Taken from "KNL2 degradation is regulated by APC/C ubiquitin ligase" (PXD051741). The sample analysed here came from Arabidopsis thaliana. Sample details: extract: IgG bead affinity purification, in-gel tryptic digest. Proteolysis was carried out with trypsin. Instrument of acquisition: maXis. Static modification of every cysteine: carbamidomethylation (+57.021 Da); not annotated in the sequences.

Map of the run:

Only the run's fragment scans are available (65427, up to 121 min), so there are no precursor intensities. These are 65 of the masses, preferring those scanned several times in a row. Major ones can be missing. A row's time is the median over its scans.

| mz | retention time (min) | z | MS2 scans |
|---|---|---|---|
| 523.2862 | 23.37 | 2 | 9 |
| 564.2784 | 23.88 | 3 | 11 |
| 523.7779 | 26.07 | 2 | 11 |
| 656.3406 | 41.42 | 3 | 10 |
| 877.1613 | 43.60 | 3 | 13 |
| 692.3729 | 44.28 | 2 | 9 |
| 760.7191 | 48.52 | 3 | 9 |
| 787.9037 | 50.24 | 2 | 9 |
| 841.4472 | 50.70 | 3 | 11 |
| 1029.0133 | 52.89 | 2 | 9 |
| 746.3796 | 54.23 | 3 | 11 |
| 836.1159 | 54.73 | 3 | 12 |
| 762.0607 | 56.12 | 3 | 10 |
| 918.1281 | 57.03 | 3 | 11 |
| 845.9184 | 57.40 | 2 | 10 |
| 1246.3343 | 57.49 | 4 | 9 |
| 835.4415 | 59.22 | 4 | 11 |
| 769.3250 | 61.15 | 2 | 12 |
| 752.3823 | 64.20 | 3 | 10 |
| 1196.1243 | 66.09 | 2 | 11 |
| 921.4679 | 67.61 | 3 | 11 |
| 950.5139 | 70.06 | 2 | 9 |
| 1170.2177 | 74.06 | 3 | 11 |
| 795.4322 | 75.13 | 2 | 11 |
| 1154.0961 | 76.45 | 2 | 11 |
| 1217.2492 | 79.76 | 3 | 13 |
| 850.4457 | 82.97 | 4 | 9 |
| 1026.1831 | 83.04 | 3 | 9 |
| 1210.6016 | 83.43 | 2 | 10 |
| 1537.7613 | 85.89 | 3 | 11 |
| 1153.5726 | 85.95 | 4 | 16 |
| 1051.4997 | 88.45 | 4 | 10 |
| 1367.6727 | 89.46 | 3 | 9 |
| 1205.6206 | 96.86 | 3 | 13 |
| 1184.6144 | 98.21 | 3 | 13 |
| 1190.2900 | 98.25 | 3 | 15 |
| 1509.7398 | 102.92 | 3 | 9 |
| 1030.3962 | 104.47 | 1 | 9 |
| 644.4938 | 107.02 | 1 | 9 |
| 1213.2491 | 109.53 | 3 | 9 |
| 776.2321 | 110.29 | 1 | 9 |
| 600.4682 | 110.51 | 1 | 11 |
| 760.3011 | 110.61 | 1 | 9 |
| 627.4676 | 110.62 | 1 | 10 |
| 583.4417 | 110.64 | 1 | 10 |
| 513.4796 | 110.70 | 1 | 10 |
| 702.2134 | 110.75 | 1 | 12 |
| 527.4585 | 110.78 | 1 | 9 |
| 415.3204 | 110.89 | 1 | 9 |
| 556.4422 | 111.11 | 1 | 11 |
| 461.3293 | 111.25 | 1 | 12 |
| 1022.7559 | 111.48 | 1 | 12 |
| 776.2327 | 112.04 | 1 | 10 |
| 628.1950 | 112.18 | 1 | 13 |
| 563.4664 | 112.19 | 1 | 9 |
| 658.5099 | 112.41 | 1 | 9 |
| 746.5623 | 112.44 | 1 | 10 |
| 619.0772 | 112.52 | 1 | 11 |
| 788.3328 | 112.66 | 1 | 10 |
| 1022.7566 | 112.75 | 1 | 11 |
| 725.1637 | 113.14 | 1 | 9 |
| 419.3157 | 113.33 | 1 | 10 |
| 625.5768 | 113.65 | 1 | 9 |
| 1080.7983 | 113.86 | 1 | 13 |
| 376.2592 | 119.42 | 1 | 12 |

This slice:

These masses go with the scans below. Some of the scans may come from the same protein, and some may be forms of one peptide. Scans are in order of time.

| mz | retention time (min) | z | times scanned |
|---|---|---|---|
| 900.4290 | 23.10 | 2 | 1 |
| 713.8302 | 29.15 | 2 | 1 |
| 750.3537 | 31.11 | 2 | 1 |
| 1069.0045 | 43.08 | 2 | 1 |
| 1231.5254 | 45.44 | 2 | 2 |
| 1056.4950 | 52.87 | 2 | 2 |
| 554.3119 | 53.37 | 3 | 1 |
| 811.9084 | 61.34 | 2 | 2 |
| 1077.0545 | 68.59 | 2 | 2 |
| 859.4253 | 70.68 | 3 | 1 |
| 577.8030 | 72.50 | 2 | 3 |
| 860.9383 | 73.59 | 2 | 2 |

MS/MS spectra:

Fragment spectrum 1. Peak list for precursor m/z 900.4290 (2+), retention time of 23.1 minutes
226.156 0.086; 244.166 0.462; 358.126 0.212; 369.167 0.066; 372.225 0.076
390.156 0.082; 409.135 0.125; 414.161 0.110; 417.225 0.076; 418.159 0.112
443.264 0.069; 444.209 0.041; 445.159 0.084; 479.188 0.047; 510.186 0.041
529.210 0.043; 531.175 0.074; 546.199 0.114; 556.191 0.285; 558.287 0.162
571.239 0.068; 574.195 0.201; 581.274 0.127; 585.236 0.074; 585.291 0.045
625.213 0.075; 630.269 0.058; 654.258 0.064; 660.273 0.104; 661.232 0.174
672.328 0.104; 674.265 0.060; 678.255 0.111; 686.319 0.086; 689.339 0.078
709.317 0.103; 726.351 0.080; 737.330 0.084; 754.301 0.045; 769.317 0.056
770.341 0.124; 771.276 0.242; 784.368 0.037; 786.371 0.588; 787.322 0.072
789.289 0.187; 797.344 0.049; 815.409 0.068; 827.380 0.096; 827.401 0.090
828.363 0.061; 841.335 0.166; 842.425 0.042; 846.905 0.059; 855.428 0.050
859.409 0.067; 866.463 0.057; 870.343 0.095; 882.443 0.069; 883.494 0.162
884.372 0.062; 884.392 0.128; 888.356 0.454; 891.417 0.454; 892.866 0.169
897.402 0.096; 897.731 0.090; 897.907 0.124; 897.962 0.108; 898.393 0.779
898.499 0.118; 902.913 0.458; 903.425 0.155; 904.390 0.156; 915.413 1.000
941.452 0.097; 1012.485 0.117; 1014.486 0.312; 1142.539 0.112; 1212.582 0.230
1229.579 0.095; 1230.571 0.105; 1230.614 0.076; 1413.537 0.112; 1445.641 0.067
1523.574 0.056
Peaks accounted for: y2-H2O = 226.156; y2 = 244.166; b4 = 418.159; b6-NH3 = 571.239; y7-H2O = 672.328; b16-NH3(2+) = 770.341; b17(2+) = 827.380; y8 = 827.401; b9 = 859.409; prec-H2O(2+) = 891.417; y9 = 941.452; y10 = 1012.485
Rank 1: SSNEVASLANHASNSSPK (prob. 0.90)
From: Transducin family protein / WD-40 repeat family protein (At2g46560, F4IJ68)

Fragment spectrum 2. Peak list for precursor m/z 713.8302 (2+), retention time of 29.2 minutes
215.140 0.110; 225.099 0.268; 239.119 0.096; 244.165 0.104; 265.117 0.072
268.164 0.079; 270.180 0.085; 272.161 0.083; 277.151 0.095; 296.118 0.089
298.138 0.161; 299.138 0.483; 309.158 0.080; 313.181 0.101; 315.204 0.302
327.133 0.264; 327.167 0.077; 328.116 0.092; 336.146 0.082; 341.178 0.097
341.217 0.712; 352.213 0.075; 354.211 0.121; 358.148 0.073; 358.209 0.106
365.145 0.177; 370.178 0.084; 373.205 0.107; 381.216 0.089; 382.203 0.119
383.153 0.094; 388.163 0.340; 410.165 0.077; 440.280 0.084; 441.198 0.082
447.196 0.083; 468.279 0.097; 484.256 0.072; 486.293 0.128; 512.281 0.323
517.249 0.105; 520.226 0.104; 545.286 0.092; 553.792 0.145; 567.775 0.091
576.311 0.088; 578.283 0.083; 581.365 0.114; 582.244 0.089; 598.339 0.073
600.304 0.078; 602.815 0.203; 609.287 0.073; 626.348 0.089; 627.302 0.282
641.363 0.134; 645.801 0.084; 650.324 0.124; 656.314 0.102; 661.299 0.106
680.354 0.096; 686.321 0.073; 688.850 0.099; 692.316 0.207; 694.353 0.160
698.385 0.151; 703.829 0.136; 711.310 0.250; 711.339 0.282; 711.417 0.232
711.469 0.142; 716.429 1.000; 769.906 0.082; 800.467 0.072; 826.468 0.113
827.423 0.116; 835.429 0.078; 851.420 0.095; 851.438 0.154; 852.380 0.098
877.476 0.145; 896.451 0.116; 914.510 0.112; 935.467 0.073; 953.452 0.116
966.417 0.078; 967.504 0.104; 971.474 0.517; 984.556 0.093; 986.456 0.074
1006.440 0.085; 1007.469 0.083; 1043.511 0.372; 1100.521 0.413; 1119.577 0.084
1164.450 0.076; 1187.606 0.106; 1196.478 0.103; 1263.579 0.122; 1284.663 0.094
Peaks accounted for: y2 = 244.165; a2 = 299.138; internal PNP = 309.158; b2 = 327.133; y3-NH3 = 341.178; y3 = 358.209; y5 = 512.281; y6 = 627.302; y8 = 827.423; y9-H2O = 896.451; y10 = 971.474; y11 = 1100.521; y12 = 1263.579
Rank 1: YYEGSLSN(+0.98)GPNPK (prob. 0.99)
From: Transducin family protein / WD-40 repeat family protein (At2g46560, F4IJ68)

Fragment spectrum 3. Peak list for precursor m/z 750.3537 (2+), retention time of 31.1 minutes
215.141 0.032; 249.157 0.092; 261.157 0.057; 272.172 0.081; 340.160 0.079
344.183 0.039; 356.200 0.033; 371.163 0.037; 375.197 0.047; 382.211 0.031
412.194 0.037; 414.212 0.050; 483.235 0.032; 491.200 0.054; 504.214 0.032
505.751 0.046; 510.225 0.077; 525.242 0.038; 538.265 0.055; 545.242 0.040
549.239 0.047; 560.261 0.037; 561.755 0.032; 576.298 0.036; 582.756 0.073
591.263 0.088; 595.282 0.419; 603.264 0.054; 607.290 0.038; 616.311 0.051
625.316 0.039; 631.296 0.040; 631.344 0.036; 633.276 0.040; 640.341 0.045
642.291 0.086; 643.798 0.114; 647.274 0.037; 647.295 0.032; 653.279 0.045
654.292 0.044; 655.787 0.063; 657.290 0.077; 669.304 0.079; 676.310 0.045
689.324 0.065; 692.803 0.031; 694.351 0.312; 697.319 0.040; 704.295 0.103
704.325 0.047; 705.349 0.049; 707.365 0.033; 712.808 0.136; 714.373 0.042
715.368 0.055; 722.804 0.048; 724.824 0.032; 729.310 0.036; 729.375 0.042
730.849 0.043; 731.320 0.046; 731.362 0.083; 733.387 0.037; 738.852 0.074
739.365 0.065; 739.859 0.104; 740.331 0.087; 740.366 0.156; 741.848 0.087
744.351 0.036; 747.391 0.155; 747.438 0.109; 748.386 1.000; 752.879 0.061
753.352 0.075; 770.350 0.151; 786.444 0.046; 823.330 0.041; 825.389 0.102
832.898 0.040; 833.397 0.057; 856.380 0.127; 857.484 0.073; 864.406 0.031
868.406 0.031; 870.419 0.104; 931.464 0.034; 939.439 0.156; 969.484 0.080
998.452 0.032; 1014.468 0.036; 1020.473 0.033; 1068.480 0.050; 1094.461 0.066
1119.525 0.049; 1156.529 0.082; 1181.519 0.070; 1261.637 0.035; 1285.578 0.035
Peaks accounted for: b2 = 215.141; b3 = 344.183; y4 = 510.225; y5 = 657.290; prec-NH3(2+) = 741.848; b7 = 744.351; y8 = 998.452; y10 = 1156.529; y11 = 1285.578
Rank 1: TIEGTNQVFSM(+15.99)EK (prob. 0.90)
From: Transducin family protein / WD-40 repeat family protein (At2g46560, F4IJ68)
Looks chimeric with: YLTEHPDPNNENMVGYNNK, charge 3, m/z 750.34; its peaks: y2 = 261.157; y3 = 375.197; y4 = 538.265; y5 = 595.282; y6 = 694.351; y7 = 825.389; b7 = 856.380; y8 = 939.439; y9 = 1068.480; b10 = 1181.519

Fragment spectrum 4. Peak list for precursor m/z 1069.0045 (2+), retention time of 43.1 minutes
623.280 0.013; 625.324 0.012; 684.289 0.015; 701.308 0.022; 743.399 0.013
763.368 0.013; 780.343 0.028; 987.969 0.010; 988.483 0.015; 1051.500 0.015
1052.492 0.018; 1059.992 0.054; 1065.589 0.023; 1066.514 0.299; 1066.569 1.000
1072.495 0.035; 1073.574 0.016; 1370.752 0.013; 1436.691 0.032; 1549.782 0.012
Peaks accounted for: b6-NH3 = 684.289; b6 = 701.308; y8 = 780.343; y11 = 1051.500; prec-H2O(2+) = 1059.992; y16 = 1436.691; y17 = 1549.782
Rank 1: QESNEIGAGSLSLASATGSSDR (prob. 0.60); or none of these (prob. 0.40)
From: Transducin family protein / WD-40 repeat family protein (At2g46560, F4IJ68), if the peptide is right

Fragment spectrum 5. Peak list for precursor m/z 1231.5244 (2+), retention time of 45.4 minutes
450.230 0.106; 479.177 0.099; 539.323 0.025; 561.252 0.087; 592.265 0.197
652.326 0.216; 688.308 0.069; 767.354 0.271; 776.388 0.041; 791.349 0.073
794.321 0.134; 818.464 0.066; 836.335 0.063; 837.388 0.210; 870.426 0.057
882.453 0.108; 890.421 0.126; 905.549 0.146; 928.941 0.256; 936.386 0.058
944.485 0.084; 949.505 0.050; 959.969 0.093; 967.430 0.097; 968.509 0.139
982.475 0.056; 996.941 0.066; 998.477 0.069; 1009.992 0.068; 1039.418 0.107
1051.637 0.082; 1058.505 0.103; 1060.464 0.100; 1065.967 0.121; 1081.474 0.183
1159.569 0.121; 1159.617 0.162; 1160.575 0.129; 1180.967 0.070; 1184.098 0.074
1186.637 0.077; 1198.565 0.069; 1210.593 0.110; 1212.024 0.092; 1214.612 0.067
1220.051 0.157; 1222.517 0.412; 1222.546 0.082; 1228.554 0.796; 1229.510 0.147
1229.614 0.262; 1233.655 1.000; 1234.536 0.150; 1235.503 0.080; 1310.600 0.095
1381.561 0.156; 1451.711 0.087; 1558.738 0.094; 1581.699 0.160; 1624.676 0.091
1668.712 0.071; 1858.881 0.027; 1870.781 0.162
Peaks accounted for: y4 = 450.230; b4 = 479.177; b5 = 592.265; y6 = 652.326; y7 = 767.354; y15(2+) = 791.349; b7 = 794.321; y9 = 967.430; b10 = 1039.418; y20(2+) = 1065.967; y10 = 1081.474; prec-H2O(2+) = 1222.517; b13 = 1381.561; y15 = 1581.699; b15 = 1624.676; y16 = 1668.712; y18 = 1870.781
Rank 1: DSEFLSDSGTNDINEADTTSTSR (prob. 0.99)
From: Transducin family protein / WD-40 repeat family protein (At2g46560, F4IJ68)

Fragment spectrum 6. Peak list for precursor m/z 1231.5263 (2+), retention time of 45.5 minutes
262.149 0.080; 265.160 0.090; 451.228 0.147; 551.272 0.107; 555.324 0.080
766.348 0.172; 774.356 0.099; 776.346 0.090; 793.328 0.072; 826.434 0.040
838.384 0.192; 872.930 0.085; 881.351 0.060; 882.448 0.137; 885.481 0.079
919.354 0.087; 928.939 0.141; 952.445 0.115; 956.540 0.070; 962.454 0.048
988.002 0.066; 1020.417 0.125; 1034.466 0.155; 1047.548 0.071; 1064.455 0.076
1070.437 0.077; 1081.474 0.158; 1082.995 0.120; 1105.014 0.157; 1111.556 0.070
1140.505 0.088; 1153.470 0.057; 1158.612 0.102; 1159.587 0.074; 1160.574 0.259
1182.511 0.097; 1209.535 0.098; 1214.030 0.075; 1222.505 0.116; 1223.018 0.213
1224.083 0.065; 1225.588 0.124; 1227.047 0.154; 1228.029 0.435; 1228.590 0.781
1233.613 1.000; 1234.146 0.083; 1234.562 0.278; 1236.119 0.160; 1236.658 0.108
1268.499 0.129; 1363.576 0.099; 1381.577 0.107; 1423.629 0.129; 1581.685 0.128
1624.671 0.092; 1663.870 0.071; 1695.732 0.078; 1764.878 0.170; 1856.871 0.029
Same precursor as scan 5 and at about the same time. Recurring here: scan 5's b13, b15, y10 and y15.
Peaks accounted for: y2 = 262.149; y5 = 551.272; y8 = 838.384; b8 = 881.351; y10-NH3 = 1064.455; y10 = 1081.474; b11 = 1153.470; prec-H2O(2+) = 1222.505; prec-NH3(2+) = 1223.018; b12 = 1268.499; b13-H2O = 1363.576; b13 = 1381.577; y13 = 1423.629; y15 = 1581.685; b15 = 1624.671
Rank 1: DSEFLSDSGTNDINEADTTSTSR (prob. 0.90)
From: Transducin family protein / WD-40 repeat family protein (At2g46560, F4IJ68)

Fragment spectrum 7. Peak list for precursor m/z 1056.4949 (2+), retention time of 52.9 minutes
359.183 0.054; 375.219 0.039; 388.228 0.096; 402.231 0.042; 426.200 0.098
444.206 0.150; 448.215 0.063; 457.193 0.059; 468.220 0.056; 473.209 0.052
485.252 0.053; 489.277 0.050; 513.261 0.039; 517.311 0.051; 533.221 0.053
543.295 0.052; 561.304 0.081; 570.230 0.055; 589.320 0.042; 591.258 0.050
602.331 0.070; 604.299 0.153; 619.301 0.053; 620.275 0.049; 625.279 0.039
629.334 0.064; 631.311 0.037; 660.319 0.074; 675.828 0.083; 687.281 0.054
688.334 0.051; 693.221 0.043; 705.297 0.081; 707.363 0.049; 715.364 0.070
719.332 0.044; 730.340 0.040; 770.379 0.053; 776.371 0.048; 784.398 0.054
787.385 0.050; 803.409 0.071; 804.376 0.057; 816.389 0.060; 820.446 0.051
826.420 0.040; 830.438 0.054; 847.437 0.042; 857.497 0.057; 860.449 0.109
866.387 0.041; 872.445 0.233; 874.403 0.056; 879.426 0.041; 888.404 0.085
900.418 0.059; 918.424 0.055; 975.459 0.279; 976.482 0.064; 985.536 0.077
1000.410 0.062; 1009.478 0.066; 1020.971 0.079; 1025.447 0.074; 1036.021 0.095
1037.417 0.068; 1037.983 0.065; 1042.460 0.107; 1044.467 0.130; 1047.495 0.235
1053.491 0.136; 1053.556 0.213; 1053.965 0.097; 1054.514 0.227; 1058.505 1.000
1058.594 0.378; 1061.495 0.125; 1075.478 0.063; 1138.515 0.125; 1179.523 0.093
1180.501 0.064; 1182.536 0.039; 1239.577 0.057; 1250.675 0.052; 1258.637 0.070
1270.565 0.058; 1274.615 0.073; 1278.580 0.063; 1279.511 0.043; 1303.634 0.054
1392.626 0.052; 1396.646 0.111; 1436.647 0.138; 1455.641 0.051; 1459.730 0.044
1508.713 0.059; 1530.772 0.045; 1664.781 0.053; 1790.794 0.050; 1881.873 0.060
Peaks accounted for: y4 = 388.228; b5 = 448.215; b6-H2O = 543.295; b6 = 561.304; y6 = 604.299; b9-H2O = 816.389; y8-H2O = 900.418; y8 = 918.424; prec-H2O(2+) = 1047.495; b11-H2O = 1075.478; y10 = 1179.523; y11 = 1278.580; y13 = 1436.647; b14 = 1508.713; y15 = 1664.781
Rank 1: FASAALDGTVCTWQSEVGGR (prob. 0.90)
From: Transducin family protein / WD-40 repeat family protein (At2g46560, F4IJ68)

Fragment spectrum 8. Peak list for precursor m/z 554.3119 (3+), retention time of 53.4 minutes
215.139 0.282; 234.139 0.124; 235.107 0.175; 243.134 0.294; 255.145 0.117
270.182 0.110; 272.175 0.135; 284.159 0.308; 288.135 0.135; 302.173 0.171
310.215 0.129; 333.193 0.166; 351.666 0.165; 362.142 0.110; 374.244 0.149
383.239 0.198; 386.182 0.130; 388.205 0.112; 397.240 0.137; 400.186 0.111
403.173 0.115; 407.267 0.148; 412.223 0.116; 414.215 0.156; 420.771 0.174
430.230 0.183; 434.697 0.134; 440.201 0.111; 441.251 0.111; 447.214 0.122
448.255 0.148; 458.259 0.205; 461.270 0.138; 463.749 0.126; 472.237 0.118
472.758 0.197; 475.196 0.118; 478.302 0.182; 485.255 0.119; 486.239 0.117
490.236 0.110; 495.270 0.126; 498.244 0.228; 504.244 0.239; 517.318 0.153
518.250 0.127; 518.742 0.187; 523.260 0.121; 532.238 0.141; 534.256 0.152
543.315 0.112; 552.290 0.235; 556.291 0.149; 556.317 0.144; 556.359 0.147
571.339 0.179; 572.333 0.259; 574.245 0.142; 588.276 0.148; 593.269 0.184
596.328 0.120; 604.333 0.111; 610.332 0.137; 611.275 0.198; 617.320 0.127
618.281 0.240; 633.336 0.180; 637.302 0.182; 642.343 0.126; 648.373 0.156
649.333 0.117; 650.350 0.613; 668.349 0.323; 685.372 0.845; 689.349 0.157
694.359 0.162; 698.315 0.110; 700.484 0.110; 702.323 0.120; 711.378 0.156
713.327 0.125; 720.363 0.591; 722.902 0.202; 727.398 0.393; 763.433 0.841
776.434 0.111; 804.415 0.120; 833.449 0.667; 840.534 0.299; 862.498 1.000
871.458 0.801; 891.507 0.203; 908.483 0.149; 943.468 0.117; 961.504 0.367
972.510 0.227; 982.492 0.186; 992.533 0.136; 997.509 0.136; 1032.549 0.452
Peaks accounted for: b2 = 215.139; b3-H2O = 310.215; y3 = 383.239; b4-H2O = 397.240; y5 = 633.336; y6 = 720.363; y7 = 833.449; y8 = 961.504; y9 = 1032.549
Rank 1: TLISTLAQLSSYHVK (prob. 0.90)
From: Transducin family protein / WD-40 repeat family protein (At2g46560, F4IJ68)

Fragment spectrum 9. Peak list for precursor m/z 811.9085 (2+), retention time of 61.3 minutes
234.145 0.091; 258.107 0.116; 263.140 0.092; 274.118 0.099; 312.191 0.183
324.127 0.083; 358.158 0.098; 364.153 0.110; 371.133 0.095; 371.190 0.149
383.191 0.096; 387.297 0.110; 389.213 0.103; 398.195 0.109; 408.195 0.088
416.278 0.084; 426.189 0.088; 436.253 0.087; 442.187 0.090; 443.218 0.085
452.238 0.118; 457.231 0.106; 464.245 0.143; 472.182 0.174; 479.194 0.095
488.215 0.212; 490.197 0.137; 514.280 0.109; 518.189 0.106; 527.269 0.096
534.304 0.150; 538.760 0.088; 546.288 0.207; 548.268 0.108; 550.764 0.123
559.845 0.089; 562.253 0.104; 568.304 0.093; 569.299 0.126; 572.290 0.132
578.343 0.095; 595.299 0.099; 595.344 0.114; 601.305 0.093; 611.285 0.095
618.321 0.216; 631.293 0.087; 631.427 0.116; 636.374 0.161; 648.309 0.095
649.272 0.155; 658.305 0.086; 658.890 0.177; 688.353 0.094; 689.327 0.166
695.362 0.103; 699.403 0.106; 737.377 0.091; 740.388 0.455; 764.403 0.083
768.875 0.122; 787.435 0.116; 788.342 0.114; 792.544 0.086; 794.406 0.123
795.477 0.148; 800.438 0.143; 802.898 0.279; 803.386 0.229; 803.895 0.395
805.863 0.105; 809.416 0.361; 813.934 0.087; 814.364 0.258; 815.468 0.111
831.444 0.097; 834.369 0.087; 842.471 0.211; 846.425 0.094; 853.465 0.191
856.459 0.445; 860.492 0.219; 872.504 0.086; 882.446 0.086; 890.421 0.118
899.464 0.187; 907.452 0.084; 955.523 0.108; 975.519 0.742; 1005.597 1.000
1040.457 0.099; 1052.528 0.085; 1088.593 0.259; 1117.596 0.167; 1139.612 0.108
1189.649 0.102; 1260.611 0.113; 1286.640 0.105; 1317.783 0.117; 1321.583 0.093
Peaks accounted for: no assignments
Rank 1: unassigned

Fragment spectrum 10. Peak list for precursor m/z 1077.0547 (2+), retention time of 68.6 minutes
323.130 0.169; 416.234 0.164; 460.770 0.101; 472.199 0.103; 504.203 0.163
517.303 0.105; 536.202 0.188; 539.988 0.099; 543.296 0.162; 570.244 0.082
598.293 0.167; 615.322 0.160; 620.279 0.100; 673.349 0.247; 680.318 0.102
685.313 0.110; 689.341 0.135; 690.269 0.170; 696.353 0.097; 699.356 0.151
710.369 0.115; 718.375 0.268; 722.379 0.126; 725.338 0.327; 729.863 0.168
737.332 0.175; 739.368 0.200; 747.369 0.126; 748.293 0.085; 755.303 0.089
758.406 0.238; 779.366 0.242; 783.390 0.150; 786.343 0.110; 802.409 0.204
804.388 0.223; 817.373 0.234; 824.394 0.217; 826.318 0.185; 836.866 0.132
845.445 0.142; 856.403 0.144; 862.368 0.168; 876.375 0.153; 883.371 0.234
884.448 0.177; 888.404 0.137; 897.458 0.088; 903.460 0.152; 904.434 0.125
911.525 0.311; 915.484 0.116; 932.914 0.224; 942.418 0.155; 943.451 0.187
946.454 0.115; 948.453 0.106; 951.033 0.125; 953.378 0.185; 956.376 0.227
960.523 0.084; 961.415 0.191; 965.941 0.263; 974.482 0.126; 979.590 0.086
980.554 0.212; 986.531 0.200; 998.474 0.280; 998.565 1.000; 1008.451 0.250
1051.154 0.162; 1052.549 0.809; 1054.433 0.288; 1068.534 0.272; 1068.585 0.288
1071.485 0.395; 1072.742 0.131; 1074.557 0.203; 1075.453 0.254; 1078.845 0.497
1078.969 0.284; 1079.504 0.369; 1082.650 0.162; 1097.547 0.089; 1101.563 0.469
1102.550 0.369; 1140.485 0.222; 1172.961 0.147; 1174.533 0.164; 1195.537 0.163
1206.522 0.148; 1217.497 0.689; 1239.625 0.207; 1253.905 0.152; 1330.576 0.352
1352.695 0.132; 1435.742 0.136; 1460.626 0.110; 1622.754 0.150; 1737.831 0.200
Peaks accounted for: y4 = 517.303; b9 = 802.409; b10 = 915.484; b11 = 986.531; y9 = 1052.549; prec-NH3(2+) = 1068.534; b12 = 1101.563; b18 = 1737.831
Rank 1: VPGYSGLGAIADPGSFFTQIR (prob. 0.90)
From: Transducin family protein / WD-40 repeat family protein (At2g46560, F4IJ68)

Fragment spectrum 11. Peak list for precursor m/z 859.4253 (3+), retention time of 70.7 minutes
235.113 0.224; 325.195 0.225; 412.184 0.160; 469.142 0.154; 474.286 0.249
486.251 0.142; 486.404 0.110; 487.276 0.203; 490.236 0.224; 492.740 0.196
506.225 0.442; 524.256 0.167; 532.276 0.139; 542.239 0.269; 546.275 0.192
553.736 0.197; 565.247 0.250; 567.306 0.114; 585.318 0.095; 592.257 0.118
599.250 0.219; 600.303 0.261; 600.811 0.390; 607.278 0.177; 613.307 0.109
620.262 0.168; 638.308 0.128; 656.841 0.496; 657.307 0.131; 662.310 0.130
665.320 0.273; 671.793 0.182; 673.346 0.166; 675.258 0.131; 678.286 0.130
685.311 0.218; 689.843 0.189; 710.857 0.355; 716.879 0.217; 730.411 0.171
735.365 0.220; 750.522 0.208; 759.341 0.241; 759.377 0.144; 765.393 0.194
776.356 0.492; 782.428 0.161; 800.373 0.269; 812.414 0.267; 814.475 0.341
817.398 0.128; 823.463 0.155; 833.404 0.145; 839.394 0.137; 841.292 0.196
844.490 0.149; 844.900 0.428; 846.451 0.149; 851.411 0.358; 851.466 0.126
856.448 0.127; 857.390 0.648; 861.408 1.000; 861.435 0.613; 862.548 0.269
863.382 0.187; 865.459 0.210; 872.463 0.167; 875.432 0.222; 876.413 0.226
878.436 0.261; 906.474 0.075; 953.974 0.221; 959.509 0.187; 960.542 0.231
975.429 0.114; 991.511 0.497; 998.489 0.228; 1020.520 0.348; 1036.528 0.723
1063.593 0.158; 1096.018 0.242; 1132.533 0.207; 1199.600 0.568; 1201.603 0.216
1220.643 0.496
Peaks accounted for: b4 = 506.225; y11(2+) = 600.303; y12(2+) = 656.841; y6 = 662.310; y7 = 776.356; b10-H2O = 1132.533; y11 = 1199.600
Rank 1: IDNYPEIFASNLPNLVNATEEGR (prob. 0.90)
From: Transducin family protein / WD-40 repeat family protein (At2g46560, F4IJ68)

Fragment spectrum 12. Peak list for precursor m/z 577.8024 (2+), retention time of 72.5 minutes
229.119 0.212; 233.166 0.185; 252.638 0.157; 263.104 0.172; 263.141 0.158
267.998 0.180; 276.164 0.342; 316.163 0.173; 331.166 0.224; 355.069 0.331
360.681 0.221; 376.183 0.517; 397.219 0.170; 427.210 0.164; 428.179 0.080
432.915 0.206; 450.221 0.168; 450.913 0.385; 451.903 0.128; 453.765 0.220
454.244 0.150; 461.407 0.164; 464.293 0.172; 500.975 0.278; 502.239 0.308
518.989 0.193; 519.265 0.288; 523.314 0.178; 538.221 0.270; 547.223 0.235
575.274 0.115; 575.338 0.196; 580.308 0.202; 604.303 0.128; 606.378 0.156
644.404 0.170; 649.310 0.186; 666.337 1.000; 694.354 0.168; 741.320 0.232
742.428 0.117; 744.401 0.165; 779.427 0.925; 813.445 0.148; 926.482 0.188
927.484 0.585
Peaks accounted for: b2 = 229.119; y2 = 276.164; y3-NH3 = 316.163; b3 = 376.183; y4-NH3 = 502.239; y4 = 519.265; y5-NH3 = 649.310; y5 = 666.337; y6 = 779.427; y7 = 926.482
Rank 1: DLFLFWGTR (prob. 0.99)
From: Transducin family protein / WD-40 repeat family protein (At2g46560, F4IJ68)

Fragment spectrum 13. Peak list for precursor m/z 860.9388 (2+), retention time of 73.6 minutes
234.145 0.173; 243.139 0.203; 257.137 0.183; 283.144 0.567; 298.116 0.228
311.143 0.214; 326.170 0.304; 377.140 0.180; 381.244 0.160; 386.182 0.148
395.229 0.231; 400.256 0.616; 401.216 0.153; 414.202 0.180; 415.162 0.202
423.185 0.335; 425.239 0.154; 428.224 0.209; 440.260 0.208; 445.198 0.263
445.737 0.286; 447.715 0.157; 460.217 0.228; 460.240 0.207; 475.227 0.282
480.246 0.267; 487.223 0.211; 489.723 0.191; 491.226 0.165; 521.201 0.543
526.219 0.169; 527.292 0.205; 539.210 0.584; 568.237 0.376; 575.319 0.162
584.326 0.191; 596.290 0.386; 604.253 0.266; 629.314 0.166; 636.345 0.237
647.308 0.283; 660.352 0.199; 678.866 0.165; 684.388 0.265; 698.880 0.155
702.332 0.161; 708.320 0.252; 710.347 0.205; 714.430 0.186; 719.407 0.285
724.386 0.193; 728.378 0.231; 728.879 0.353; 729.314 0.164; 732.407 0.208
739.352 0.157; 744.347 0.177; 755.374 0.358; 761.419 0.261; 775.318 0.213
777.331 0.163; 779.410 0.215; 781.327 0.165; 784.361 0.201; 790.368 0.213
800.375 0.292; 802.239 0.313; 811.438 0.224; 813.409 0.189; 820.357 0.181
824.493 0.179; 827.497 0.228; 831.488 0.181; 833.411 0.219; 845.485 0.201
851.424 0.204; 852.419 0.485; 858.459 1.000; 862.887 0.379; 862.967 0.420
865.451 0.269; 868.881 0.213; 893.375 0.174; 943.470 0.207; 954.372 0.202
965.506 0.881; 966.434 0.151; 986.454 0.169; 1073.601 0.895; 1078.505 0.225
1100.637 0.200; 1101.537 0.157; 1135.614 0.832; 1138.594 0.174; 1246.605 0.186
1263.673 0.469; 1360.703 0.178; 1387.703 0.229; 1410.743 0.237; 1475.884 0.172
Peaks accounted for: a2 = 283.144; b2 = 311.143; y5 = 636.345; b6-NH3 = 739.352; y7 = 852.419; y8 = 965.506; y10 = 1135.614; y11 = 1263.673; y12 = 1410.743
Rank 1: FYFQGILESFSNLR (prob. 0.90)
From: Transducin family protein / WD-40 repeat family protein (At2g46560, F4IJ68)

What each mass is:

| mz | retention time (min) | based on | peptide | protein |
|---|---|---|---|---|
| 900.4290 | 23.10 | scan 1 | SSNEVASLANHASNSSPK | Transducin family protein / WD-40 repeat family protein (F4IJ68) |
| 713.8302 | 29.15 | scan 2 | YYEGSLSN(+0.98)GPNPK | Transducin family protein / WD-40 repeat family protein (F4IJ68) |
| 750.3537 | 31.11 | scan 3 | TIEGTNQVFSM(+15.99)EK | Transducin family protein / WD-40 repeat family protein (F4IJ68) |
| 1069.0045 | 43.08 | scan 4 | QESNEIGAGSLSLASATGSSDR (uncertain) | Transducin family protein / WD-40 repeat family protein (F4IJ68), if the peptide is right |
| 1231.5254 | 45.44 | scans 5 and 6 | DSEFLSDSGTNDINEADTTSTSR | Transducin family protein / WD-40 repeat family protein (F4IJ68) |
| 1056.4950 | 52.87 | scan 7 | FASAALDGTVCTWQSEVGGR | Transducin family protein / WD-40 repeat family protein (F4IJ68) |
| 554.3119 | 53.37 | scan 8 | TLISTLAQLSSYHVK | Transducin family protein / WD-40 repeat family protein (F4IJ68) |
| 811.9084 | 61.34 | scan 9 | no label | - |
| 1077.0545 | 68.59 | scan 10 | VPGYSGLGAIADPGSFFTQIR | Transducin family protein / WD-40 repeat family protein (F4IJ68) |
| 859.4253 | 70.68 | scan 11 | IDNYPEIFASNLPNLVNATEEGR | Transducin family protein / WD-40 repeat family protein (F4IJ68) |
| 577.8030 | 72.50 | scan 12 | DLFLFWGTR | Transducin family protein / WD-40 repeat family protein (F4IJ68) |
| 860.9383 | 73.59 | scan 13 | FYFQGILESFSNLR | Transducin family protein / WD-40 repeat family protein (F4IJ68) |

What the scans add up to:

- Scans 1, 2, 3, 5, 6, 7, 8, 10, 11, 12 and 13: 10 peptides of Transducin family protein / WD-40 repeat family protein (At2g46560, F4IJ68). These scans cover residues 320-328, 335-347, 919-964, 1069-1081, 1690-1703, 1882-1896, 2008-2025, 2148-2168 and 2263-2282 of its 2513 residues. Scan 4 may belong here too.